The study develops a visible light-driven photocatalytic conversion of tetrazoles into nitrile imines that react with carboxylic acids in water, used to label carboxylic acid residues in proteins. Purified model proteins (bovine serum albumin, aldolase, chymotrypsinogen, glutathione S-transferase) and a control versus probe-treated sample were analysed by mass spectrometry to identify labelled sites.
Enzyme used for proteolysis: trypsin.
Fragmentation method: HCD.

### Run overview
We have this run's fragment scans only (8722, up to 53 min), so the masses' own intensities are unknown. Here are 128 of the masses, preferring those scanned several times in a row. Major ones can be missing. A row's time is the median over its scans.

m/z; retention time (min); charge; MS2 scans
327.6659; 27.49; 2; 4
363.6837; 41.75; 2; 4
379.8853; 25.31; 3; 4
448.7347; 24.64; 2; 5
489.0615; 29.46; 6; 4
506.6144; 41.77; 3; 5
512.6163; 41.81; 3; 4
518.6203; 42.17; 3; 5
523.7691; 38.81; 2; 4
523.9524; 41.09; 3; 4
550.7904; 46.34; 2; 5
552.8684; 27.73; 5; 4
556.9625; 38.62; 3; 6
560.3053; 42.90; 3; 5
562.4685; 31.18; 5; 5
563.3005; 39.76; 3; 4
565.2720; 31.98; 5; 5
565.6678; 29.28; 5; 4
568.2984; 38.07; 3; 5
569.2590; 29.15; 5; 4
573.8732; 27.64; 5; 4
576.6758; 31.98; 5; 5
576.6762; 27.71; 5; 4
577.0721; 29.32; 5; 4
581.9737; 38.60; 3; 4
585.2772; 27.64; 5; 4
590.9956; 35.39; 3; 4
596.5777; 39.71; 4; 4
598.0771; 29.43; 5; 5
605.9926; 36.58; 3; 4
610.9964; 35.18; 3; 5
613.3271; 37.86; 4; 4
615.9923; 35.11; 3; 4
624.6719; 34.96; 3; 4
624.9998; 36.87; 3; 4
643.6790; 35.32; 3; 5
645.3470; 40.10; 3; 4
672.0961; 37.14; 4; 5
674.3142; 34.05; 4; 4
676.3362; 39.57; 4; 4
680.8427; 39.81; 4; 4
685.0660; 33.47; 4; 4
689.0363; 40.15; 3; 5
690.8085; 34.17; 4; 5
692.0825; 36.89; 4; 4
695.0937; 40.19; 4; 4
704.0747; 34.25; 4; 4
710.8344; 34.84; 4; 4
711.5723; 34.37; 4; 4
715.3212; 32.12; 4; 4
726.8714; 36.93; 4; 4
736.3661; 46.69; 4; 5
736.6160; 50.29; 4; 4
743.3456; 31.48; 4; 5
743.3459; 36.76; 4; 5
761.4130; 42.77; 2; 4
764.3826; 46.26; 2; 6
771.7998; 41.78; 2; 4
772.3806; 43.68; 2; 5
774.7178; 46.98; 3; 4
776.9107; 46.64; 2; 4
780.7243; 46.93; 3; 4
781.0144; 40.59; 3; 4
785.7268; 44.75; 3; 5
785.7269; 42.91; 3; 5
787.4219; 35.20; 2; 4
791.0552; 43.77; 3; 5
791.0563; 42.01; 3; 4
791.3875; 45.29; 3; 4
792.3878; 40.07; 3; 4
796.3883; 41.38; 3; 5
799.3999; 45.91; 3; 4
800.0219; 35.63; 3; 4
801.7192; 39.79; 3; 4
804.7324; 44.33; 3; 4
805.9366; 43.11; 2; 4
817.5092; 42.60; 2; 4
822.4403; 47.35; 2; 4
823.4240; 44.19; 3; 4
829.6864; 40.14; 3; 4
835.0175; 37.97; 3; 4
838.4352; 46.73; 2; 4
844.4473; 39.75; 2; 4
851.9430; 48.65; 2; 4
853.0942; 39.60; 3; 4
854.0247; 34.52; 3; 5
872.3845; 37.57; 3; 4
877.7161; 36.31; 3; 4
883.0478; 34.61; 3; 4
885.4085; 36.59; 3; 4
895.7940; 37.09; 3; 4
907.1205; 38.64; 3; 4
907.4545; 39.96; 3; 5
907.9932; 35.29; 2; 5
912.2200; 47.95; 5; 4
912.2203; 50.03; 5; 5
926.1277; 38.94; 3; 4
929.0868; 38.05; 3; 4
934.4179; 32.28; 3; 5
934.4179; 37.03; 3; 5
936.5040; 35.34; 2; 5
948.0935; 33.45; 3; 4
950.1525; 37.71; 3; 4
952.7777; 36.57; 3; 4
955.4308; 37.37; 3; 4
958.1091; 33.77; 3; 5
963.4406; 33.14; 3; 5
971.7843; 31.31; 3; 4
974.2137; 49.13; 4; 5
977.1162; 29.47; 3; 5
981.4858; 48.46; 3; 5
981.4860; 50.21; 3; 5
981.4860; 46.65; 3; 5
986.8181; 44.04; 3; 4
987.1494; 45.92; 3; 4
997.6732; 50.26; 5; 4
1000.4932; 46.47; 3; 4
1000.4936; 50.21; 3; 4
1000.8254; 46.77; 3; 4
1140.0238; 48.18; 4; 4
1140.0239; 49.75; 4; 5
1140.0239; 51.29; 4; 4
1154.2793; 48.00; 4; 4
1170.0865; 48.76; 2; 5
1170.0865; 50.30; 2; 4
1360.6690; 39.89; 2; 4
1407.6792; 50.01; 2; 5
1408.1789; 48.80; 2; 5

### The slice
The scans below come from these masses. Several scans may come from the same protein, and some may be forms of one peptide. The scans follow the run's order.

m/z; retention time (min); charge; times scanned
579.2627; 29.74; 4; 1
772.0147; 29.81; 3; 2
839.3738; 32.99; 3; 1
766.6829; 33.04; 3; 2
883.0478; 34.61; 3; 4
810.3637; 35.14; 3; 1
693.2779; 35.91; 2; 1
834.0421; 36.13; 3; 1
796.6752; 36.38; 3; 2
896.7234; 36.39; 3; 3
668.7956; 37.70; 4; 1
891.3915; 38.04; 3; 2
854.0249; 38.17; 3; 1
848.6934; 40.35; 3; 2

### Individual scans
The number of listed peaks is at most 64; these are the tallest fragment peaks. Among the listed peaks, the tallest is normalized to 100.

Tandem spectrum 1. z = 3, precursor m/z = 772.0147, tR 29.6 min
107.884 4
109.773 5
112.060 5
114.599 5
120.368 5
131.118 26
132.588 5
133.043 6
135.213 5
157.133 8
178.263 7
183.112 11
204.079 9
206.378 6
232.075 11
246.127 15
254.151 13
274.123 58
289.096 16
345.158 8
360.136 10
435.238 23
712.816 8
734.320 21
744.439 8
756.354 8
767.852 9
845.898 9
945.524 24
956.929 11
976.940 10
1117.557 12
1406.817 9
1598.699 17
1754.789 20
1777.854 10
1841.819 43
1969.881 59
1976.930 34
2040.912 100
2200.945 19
Fragment matches:
* 435.238 = y3
* 744.439 = y6
* 945.524 = y9
* 1117.557 = y11
* 712.816 = y13^2+
* 1598.699 = y15
* 1754.789 = y17
* 1841.819 = y18
* 956.929 = y19^2+
* 1969.881 = y20
* 2040.912 = y21
* 2200.945 = y22
* 734.320 = y22^3+
* 274.123 = b2
* 345.158 = b3
* 976.940 = y20-17^2+
* 246.127 = a2
* 204.079 = int C[Carbamidomethyl]A-28
* 232.075 = int C[Carbamidomethyl]A
* 289.096 = int C[Carbamidomethyl]AG
* 360.136 = int C[Carbamidomethyl]AGA
* 133.043 = imm(C(cam))
Candidates, best first:
  IC[Carbamidomethyl]AGASGVSSC[Carbamidomethyl]M[Oxidation]GDSGGPLVC[Carbamidomethyl]KK 99%
From: Chymotrypsinogen A (P00766, Bos taurus)

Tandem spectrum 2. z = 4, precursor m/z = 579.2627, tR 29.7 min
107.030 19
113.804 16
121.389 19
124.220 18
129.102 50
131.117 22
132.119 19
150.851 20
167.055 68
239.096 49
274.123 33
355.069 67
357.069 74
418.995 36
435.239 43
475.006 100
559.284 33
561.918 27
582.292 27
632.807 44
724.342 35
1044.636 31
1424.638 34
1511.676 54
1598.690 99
The same neutral mass as scan 1, in a different charge state and at about the same time. The peaks in common include that scan's b2, y3 and y15.
Fragment matches:
* 435.239 = y3
* 559.284 = y11^2+
* 632.807 = y12^2+
* 1424.638 = y13
* 1511.676 = y14
* 1598.690 = y15
* 274.123 = b2
* 129.102 = y1-18
Candidates, best first:
  IC[Carbamidomethyl]AGASGVSSC[Carbamidomethyl]M[Oxidation]GDSGGPLVC[Carbamidomethyl]KK 85%
From: Chymotrypsinogen A (P00766, Bos taurus)

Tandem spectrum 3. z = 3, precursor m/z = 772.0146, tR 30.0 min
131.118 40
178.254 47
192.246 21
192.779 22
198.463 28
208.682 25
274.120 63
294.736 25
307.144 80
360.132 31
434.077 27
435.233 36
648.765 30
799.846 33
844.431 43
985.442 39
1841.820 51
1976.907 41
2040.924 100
Same precursor as scan 1 and at about the same time. Shared peaks include scan 1's b2, y3, y18 and y21.
Fragment matches:
* 435.233 = y3
* 799.846 = y15^2+
* 1841.820 = y18
* 985.442 = y20^2+
* 2040.924 = y21
* 274.120 = b2
* 1976.907 = y21-64
* 360.132 = int C[Carbamidomethyl]AGA
Candidates, best first:
  IC[Carbamidomethyl]AGASGVSSC[Carbamidomethyl]M[Oxidation]GDSGGPLVC[Carbamidomethyl]KK 55%
  IC[Carbamidomethyl]AGASGVSSC[Carbamidomethyl]MGDSGGP[Oxidation]LVC[Carbamidomethyl]KK 5%
From: Chymotrypsinogen A (P00766, Bos taurus), if the peptide is right

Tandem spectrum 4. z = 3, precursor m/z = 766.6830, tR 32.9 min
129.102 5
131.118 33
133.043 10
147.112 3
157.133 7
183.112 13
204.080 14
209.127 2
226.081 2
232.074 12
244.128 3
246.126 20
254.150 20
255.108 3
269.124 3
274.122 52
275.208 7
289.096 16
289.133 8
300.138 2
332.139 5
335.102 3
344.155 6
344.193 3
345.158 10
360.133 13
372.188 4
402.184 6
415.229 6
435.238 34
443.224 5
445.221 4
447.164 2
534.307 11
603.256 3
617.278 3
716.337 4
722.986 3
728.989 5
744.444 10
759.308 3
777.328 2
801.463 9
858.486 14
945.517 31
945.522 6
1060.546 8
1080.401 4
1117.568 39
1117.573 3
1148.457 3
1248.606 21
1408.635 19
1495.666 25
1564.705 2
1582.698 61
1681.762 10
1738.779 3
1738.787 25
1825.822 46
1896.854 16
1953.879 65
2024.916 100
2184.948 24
Compared with scan 2, this peptide measures about 15.99 Da lighter. The peaks in common include that scan's b2 and y3. Shifted by that mass: scan 2's y13 to 1408.635, y14 to 1495.666, y15 to 1582.698.
Fragment matches:
* 147.112 = y1
* 275.208 = y2
* 435.238 = y3
* 534.307 = y4
* 744.444 = y6
* 801.463 = y7
* 858.486 = y8
* 945.517 = y9
* 1060.546 = y10
* 1117.568 = y11
* 1248.606 = y12
* 1408.635 = y13
* 1495.666 = y14
* 1582.698 = y15
* 1681.762 = y16
* 1738.787 = y17
* 1825.822 = y18
* 1896.854 = y19
* 1953.879 = y20
* 2024.916 = y21
* 2184.948 = y22
* 728.989 = y22^3+
* 274.122 = b2
* 345.158 = b3
* 402.184 = b4
* 716.337 = b8
* 129.102 = y1-18
* 246.126 = a2
* 204.080 = int C[Carbamidomethyl]A-28
* 232.074 = int C[Carbamidomethyl]A
* 244.128 = int SGV
* 289.096 = int C[Carbamidomethyl]AG
* 289.133 = int C[Carbamidomethyl]K
* 335.102 = int SSC[Carbamidomethyl]
* 360.133 = int C[Carbamidomethyl]AGA
* 133.043 = imm(C(cam))
Candidates, best first:
  IC[Carbamidomethyl]AGASGVSSC[Carbamidomethyl]MGDSGGPLVC[Carbamidomethyl]KK 99%
From: Chymotrypsinogen A (P00766, Bos taurus)

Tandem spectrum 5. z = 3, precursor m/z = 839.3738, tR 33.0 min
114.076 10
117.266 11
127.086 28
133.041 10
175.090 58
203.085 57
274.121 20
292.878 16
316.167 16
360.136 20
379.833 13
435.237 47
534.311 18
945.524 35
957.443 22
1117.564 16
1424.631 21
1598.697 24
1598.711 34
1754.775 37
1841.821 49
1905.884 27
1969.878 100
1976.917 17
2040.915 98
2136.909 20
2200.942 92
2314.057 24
Against scan 1, this peptide measures about 202.08 Da heavier. Shared peaks include that scan's y9, y11, y15, y17, y18, y20, y21 and y22.
Fragment matches:
* 435.237 = y3
* 534.311 = y4
* 945.524 = y9
* 1117.564 = y11
* 1424.631 = y13
* 1598.697 = y15
* 1754.775 = y17
* 1841.821 = y18
* 1969.878 = y20
* 2040.915 = y21
* 2200.942 = y22
* 2314.057 = y23
* 203.085 = b2
* 316.167 = b3
* 1905.884 = y20-64
* 1976.917 = y21-64
* 175.090 = a2
* 274.121 = int IC[Carbamidomethyl]
* 360.136 = int C[Carbamidomethyl]AGA
* 133.041 = imm(C(cam))
Candidates, best first:
  AMIC[Carbamidomethyl]AGASGVSSC[Carbamidomethyl]M[Oxidation]GDSGGPLVC[Carbamidomethyl]KK 99%
From: Chymotrypsinogen A (P00766, Bos taurus)

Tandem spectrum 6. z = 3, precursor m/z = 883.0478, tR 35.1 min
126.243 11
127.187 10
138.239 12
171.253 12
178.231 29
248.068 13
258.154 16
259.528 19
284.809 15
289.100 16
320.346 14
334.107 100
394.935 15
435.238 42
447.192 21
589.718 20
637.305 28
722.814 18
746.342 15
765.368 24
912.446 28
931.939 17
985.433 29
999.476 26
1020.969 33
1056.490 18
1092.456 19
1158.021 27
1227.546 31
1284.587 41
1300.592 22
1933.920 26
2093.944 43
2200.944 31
Fragment matches:
* 435.238 = y3
* 985.433 = y20^2+
* 1020.969 = y21^2+
* 2200.944 = y22
* 334.107 = b3
* 447.192 = b4
* 1092.456 = y22-17^2+
Candidates, best first:
  DAM[Oxidation]IC[Carbamidomethyl]AGASGVSSC[Carbamidomethyl]M[Oxidation]GDSGGPLVC[Carbamidomethyl]KK 35%
From: Chymotrypsinogen A (P00766, Bos taurus), if the peptide is right

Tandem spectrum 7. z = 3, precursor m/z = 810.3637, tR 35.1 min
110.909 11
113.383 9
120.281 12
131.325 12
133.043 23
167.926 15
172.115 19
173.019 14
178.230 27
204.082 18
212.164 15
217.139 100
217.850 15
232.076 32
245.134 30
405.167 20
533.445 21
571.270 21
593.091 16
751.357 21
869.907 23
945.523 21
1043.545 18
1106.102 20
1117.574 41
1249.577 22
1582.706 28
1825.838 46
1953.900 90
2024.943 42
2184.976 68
Compared with scan 4, the neutral mass is about 131.04 Da heavier. Shared peaks include scan 4's y9, y11, y15, y18, y20, y21 and y22. Shifted by that mass: scan 4's b2 to 405.167 (b3 here).
Fragment matches:
* 945.523 = y9
* 1117.574 = y11
* 1582.706 = y15
* 869.907 = y17^2+
* 1825.838 = y18
* 1953.900 = y20
* 2024.943 = y21
* 2184.976 = y22
* 245.134 = b2
* 405.167 = b3
* 217.139 = a2
* 204.082 = int C[Carbamidomethyl]A-28
* 232.076 = int C[Carbamidomethyl]A
* 133.043 = imm(C(cam))
Candidates, best first:
  MIC[Carbamidomethyl]AGASGVSSC[Carbamidomethyl]MGDSGGPLVC[Carbamidomethyl]KK 90%
From: Chymotrypsinogen A (P00766, Bos taurus)

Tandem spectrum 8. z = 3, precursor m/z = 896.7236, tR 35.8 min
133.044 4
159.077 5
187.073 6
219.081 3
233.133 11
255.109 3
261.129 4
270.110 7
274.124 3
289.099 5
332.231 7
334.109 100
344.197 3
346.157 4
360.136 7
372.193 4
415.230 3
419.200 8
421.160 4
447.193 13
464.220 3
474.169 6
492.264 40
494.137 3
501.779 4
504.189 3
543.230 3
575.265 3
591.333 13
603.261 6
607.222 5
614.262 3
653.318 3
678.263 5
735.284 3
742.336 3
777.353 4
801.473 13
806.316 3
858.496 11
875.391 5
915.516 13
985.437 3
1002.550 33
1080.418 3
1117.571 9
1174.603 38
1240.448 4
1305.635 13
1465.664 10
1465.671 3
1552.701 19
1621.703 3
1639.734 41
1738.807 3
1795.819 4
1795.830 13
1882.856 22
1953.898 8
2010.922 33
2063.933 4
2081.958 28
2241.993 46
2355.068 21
Fragment matches:
* 332.231 = y2
* 492.264 = y3
* 591.333 = y4
* 801.473 = y6
* 858.496 = y7
* 915.516 = y8
* 1002.550 = y9
* 501.779 = y9^2+
* 1117.571 = y10
* 1174.603 = y11
* 1305.635 = y12
* 653.318 = y12^2+
* 1465.664 = y13
* 1552.701 = y14
* 1639.734 = y15
* 1738.807 = y16
* 1795.819 = y17
* 1882.856 = y18
* 1953.898 = y19
* 2010.922 = y20
* 2081.958 = y21
* 2241.993 = y22
* 2355.068 = y23
* 187.073 = b2
* 334.109 = b3
* 447.193 = b4
* 607.222 = b5
* 678.263 = b6
* 735.284 = b7
* 806.316 = b8
* 344.197 = y5-17^2+
* 1621.703 = y15-18
* 2063.933 = y21-18
* 270.110 = b3-64
* 543.230 = b5-64
* 614.262 = b6-64
* 159.077 = a2
* 419.200 = a4
* 875.391 = parent-64^3+
* 219.081 = int AM[Oxidation]
* 233.133 = int M[Oxidation]I-28
* 261.129 = int M[Oxidation]I
* 274.124 = int IC[Carbamidomethyl]
* 289.099 = int C[Carbamidomethyl]AG
* 346.157 = int C[Carbamidomethyl]K[Carbamidomethyl]
* 360.136 = int C[Carbamidomethyl]AGA
* 421.160 = int M[Oxidation]IC[Carbamidomethyl]
* 133.044 = imm(C(cam))
Candidates, best first:
  DAM[Oxidation]IC[Carbamidomethyl]AGASGVSSC[Carbamidomethyl]MGDSGGPLVC[Carbamidomethyl]K[Carbamidomethyl]K 70%
  DAM[Oxidation]IC[Carbamidomethyl]AGASGVSSC[Carbamidomethyl]MGDSGGPLVC[Carbamidomethyl]KK[Carbamidomethyl] 5%
From: Chymotrypsinogen A (P00766, Bos taurus), if the peptide is right

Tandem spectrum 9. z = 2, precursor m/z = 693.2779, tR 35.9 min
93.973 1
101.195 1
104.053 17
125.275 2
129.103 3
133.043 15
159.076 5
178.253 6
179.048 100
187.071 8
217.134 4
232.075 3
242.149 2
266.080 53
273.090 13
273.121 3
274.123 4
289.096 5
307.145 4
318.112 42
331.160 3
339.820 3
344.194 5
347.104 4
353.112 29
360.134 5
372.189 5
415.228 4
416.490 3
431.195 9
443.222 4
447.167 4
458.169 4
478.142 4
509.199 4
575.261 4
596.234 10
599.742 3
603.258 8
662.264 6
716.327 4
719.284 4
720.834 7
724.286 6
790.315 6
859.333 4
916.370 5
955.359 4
Fragment matches:
* 179.048 = y1
* 266.080 = y2
* 353.112 = y3
* 509.199 = y5
* 596.234 = y6
* 724.286 = y8
* 955.359 = y10
* 187.071 = b2
* 318.112 = b3
* 431.195 = b4
* 662.264 = b6
* 719.284 = b7
* 790.315 = b8
* 916.370 = b10-18
* 159.076 = a2
* 232.075 = int C[Carbamidomethyl]A
* 273.121 = int GASG
* 274.123 = int IC[Carbamidomethyl]
* 289.096 = int C[Carbamidomethyl]AG
* 331.160 = int SGVS
* 360.134 = int C[Carbamidomethyl]AGA
* 104.053 = imm(M)
* 133.043 = imm(C(cam))
Candidates, best first:
  DAMIC[Carbamidomethyl]AGASGVSSC[Carbamidomethyl] 99%
From: Chymotrypsinogen A (P00766, Bos taurus)

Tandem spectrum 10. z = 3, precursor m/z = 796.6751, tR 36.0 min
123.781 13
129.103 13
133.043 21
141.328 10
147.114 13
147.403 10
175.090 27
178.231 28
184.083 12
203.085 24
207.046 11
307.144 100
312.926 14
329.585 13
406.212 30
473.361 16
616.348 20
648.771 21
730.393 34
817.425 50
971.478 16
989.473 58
Against scan 5, the neutral mass is about 128.10 Da lighter. Shared peaks include scan 5's b2. Shifted by that mass: that scan's y3 to 307.144 (y2 here), y4 to 406.212 (y3 here), y9 to 817.425 (y8 here), y11 to 989.473 (y10 here).
Fragment matches:
* 147.114 = y1
* 307.144 = y2
* 406.212 = y3
* 616.348 = y5
* 730.393 = y7
* 817.425 = y8
* 989.473 = y10
* 648.771 = y12^2+
* 203.085 = b2
* 129.103 = y1-18
* 175.090 = a2
* 133.043 = imm(C(cam))
Candidates, best first:
  AMIC[Carbamidomethyl]AGASGVSSC[Carbamidomethyl]M[Oxidation]GDSGGPLVC[Carbamidomethyl]K 85%
  AM[Oxidation]IC[Carbamidomethyl]AGASGVSSC[Carbamidomethyl]MGDSGGPLVC[Carbamidomethyl]K 5%
From: Chymotrypsinogen A (P00766, Bos taurus)

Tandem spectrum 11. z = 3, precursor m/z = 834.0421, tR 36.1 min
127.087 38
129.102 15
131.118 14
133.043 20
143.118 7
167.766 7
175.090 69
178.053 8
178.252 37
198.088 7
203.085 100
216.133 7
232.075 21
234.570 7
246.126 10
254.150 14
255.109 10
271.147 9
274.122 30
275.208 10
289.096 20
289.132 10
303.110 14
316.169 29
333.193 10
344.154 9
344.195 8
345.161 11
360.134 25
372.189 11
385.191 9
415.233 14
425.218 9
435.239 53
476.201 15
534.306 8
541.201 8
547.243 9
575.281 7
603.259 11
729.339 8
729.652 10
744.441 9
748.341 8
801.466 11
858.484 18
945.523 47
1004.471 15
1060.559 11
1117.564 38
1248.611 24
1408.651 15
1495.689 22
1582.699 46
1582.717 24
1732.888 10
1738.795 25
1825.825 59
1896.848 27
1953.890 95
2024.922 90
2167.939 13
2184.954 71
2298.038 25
Against scan 5, the neutral mass is about 16.00 Da lighter. The peaks in common include scan 5's b2, b3, y3, y4, y9 and y11. Shifted by that mass: scan 5's y13 to 1408.651, y15 to 1582.699, y17 to 1738.795, y18 to 1825.825, y20 to 1953.890.
Fragment matches:
* 275.208 = y2
* 435.239 = y3
* 534.306 = y4
* 744.441 = y6
* 801.466 = y7
* 858.484 = y8
* 945.523 = y9
* 1117.564 = y11
* 1248.611 = y12
* 1408.651 = y13
* 748.341 = y14^2+
* 1582.699 = y15
* 1738.795 = y17
* 1825.825 = y18
* 1953.890 = y20
* 2024.922 = y21
* 2184.954 = y22
* 2298.038 = y23
* 203.085 = b2
* 316.169 = b3
* 476.201 = b4
* 547.243 = b5
* 129.102 = y1-18
* 2167.939 = y22-17
* 175.090 = a2
* 232.075 = int C[Carbamidomethyl]A
* 246.126 = int IC[Carbamidomethyl]-28
* 274.122 = int IC[Carbamidomethyl]
* 289.096 = int C[Carbamidomethyl]AG
* 289.132 = int C[Carbamidomethyl]K
* 345.161 = int IC[Carbamidomethyl]A
* 360.134 = int C[Carbamidomethyl]AGA
* 133.043 = imm(C(cam))
Candidates, best first:
  AMIC[Carbamidomethyl]AGASGVSSC[Carbamidomethyl]MGDSGGPLVC[Carbamidomethyl]KK 99%
From: Chymotrypsinogen A (P00766, Bos taurus)

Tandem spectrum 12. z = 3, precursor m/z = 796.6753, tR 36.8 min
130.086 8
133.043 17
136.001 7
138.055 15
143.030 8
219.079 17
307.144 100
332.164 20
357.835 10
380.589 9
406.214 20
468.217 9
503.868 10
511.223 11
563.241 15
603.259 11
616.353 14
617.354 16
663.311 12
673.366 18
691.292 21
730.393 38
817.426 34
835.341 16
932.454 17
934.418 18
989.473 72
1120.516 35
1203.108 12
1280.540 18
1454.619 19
Same precursor as scan 10. A modification may sit on another residue here, which would move the fragments between the two sites. Shared peaks include scan 10's y2, y3, y5, y7, y8 and y10.
Fragment matches:
* 307.144 = y2
* 406.214 = y3
* 616.353 = y5
* 673.366 = y6
* 730.393 = y7
* 817.426 = y8
* 932.454 = y9
* 989.473 = y10
* 1120.516 = y11
* 1280.540 = y12
* 1454.619 = y14
* 219.079 = b2
* 332.164 = b3
* 563.241 = b5
* 691.292 = b7
* 835.341 = b9
* 934.418 = b10
* 130.086 = y1-17
* 133.043 = imm(C(cam))
Candidates, best first:
  AM[Oxidation]IC[Carbamidomethyl]AGASGVSSC[Carbamidomethyl]MGDSGGPLVC[Carbamidomethyl]K 99%
From: Chymotrypsinogen A (P00766, Bos taurus)

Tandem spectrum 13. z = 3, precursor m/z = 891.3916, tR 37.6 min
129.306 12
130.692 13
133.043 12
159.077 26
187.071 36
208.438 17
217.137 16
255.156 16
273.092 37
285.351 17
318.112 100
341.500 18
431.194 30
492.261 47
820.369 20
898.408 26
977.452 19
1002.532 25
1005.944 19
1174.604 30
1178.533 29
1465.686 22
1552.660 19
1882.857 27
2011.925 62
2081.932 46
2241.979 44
Relative to scan 9, the neutral mass is about 1286.61 Da heavier. Shared peaks include that scan's b2, b3 and b4. Shifted by that mass: scan 9's y1 to 1465.686 (y13 here), y6 to 1882.857 (y18 here), y10 to 2241.979 (y22 here).
Fragment matches:
* 492.261 = y3
* 1002.532 = y9
* 1174.604 = y11
* 1465.686 = y13
* 820.369 = y15^2+
* 898.408 = y17^2+
* 1882.857 = y18
* 977.452 = y19^2+
* 1005.944 = y20^2+
* 2081.932 = y21
* 2241.979 = y22
* 187.071 = b2
* 318.112 = b3
* 431.194 = b4
* 159.077 = a2
* 133.043 = imm(C(cam))
Candidates, best first:
  DAMIC[Carbamidomethyl]AGASGVSSC[Carbamidomethyl]MGDSGGPLVC[Carbamidomethyl]K[Carbamidomethyl]K 65%
  DAMIC[Carbamidomethyl]AGASGVSSC[Carbamidomethyl]MGDSGGPLVC[Carbamidomethyl]KK[Carbamidomethyl] 5%
From: Chymotrypsinogen A (P00766, Bos taurus), if the peptide is right

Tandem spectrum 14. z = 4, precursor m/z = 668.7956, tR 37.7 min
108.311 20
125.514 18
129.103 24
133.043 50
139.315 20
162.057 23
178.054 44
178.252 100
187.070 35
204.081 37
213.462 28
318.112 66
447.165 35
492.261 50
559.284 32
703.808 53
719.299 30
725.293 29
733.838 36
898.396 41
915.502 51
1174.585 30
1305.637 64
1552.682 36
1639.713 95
Fragment matches:
* 492.261 = y3
* 915.502 = y8
* 559.284 = y10^2+
* 1174.585 = y11
* 1305.637 = y12
* 1552.682 = y14
* 1639.713 = y15
* 898.396 = y17^2+
* 187.070 = b2
* 318.112 = b3
* 129.103 = y1-18
* 133.043 = imm(C(cam))
Candidates, best first:
  DAMIC[Carbamidomethyl]AGASGVSSC[Carbamidomethyl]MGDSGGPLVC[Carbamidomethyl]K[Carbamidomethyl]K 40%
From: Chymotrypsinogen A (P00766, Bos taurus), if the peptide is right

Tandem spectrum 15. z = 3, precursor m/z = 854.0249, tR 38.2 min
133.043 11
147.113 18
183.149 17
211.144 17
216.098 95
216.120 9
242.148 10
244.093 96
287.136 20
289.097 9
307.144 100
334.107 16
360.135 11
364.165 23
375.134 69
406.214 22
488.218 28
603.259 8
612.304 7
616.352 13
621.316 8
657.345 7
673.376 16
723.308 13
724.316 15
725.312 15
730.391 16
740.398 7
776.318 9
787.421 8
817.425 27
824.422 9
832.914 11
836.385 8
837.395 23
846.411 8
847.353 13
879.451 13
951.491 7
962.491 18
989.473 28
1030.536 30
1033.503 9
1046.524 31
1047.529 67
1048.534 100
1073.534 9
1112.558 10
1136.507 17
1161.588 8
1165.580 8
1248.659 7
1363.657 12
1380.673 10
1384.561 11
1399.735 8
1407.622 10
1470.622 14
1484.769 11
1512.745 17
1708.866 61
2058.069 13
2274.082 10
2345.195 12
Against scan 12, this peptide measures about 172.05 Da heavier. Recurring here: scan 12's y2, y3, y5, y6, y7, y8 and y10.
Fragment matches:
* 147.113 = y1
* 307.144 = y2
* 406.214 = y3
* 616.352 = y5
* 673.376 = y6
* 730.391 = y7
* 817.425 = y8
* 989.473 = y10
* 1136.507 = y11
* 1470.622 = y14
* 244.093 = b2
* 375.134 = b3
* 488.218 = b4
* 776.318 = b7
* 847.353 = b8
* 216.098 = a2
* 183.149 = int PL-28
* 211.144 = int PL
* 287.136 = int AGAS
* 289.097 = int C[Carbamidomethyl]AG
* 360.135 = int C[Carbamidomethyl]AGA
* 133.043 = imm(C(cam))
Candidates, best first:
  [Carbamidomethyl]-DAMIC[Carbamidomethyl]AGASGVSSC[Carbamidomethyl]M[Oxidation]GDSGGPLVC[Carbamidomethyl]K 60%
  D[Carbamidomethyl]AMIC[Carbamidomethyl]AGASGVSSC[Carbamidomethyl]M[Oxidation]GDSGGPLVC[Carbamidomethyl]K 10%
From: Chymotrypsinogen A (P00766, Bos taurus), if the peptide is right

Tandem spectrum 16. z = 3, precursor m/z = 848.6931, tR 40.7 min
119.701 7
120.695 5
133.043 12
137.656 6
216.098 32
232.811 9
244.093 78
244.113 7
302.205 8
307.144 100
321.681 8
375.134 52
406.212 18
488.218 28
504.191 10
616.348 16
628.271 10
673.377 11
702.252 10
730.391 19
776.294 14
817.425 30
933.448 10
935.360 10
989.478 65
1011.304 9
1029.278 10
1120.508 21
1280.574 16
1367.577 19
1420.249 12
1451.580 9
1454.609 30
Relative to scan 12, the neutral mass is about 156.05 Da heavier. The peaks in common include that scan's y3, y5, y6, y7, y8, y10, y11 and y14. Shifted by that mass: scan 12's b2 to 375.134 (b3 here), b3 to 488.218 (b4 here).
Fragment matches:
* 307.144 = y2
* 406.212 = y3
* 616.348 = y5
* 673.377 = y6
* 730.391 = y7
* 817.425 = y8
* 989.478 = y10
* 1120.508 = y11
* 1367.577 = y13
* 1454.609 = y14
* 244.093 = b2
* 375.134 = b3
* 488.218 = b4
* 216.098 = a2
* 133.043 = imm(C(cam))
Candidates, best first:
  [Carbamidomethyl]-DAMIC[Carbamidomethyl]AGASGVSSC[Carbamidomethyl]MGDSGGPLVC[Carbamidomethyl]K 65%
  D[Carbamidomethyl]AMIC[Carbamidomethyl]AGASGVSSC[Carbamidomethyl]MGDSGGPLVC[Carbamidomethyl]K 5%
From: Chymotrypsinogen A (P00766, Bos taurus), if the peptide is right

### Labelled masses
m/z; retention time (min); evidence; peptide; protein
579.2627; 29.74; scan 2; IC[Carbamidomethyl]AGASGVSSC[Carbamidomethyl]M[Oxidation]GDSGGPLVC[Carbamidomethyl]KK; Chymotrypsinogen A (P00766)
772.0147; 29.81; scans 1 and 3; IC[Carbamidomethyl]AGASGVSSC[Carbamidomethyl]M[Oxidation]GDSGGPLVC[Carbamidomethyl]KK; Chymotrypsinogen A (P00766)
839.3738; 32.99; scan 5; AMIC[Carbamidomethyl]AGASGVSSC[Carbamidomethyl]M[Oxidation]GDSGGPLVC[Carbamidomethyl]KK; Chymotrypsinogen A (P00766)
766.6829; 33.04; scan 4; IC[Carbamidomethyl]AGASGVSSC[Carbamidomethyl]MGDSGGPLVC[Carbamidomethyl]KK; Chymotrypsinogen A (P00766)
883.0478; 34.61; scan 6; DAM[Oxidation]IC[Carbamidomethyl]AGASGVSSC[Carbamidomethyl]M[Oxidation]GDSGGPLVC[Carbamidomethyl]KK (only a guess); Chymotrypsinogen A (P00766), if the peptide is right
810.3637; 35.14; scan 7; MIC[Carbamidomethyl]AGASGVSSC[Carbamidomethyl]MGDSGGPLVC[Carbamidomethyl]KK; Chymotrypsinogen A (P00766)
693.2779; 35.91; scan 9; DAMIC[Carbamidomethyl]AGASGVSSC[Carbamidomethyl]; Chymotrypsinogen A (P00766)
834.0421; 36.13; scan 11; AMIC[Carbamidomethyl]AGASGVSSC[Carbamidomethyl]MGDSGGPLVC[Carbamidomethyl]KK; Chymotrypsinogen A (P00766)
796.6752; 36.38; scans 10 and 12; AM[Oxidation]IC[Carbamidomethyl]AGASGVSSC[Carbamidomethyl]MGDSGGPLVC[Carbamidomethyl]K; Chymotrypsinogen A (P00766)
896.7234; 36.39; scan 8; DAM[Oxidation]IC[Carbamidomethyl]AGASGVSSC[Carbamidomethyl]MGDSGGPLVC[Carbamidomethyl]K[Carbamidomethyl]K (uncertain); Chymotrypsinogen A (P00766), if the peptide is right
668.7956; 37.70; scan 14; DAMIC[Carbamidomethyl]AGASGVSSC[Carbamidomethyl]MGDSGGPLVC[Carbamidomethyl]K[Carbamidomethyl]K (only a guess); Chymotrypsinogen A (P00766), if the peptide is right
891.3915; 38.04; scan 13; DAMIC[Carbamidomethyl]AGASGVSSC[Carbamidomethyl]MGDSGGPLVC[Carbamidomethyl]K[Carbamidomethyl]K (uncertain); Chymotrypsinogen A (P00766), if the peptide is right
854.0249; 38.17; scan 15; [Carbamidomethyl]-DAMIC[Carbamidomethyl]AGASGVSSC[Carbamidomethyl]M[Oxidation]GDSGGPLVC[Carbamidomethyl]K (uncertain); Chymotrypsinogen A (P00766), if the peptide is right
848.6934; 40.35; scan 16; [Carbamidomethyl]-DAMIC[Carbamidomethyl]AGASGVSSC[Carbamidomethyl]MGDSGGPLVC[Carbamidomethyl]K (uncertain); Chymotrypsinogen A (P00766), if the peptide is right

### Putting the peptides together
- Scans 1, 2, 4, 5, 7, 9, 10, 11 and 12: 5 peptides of Chymotrypsinogen A (P00766, Bos taurus). These scans cover residues 178-203 of its 245 residues. Scans 3, 6, 8, 13, 14, 15 and 16 may belong here too.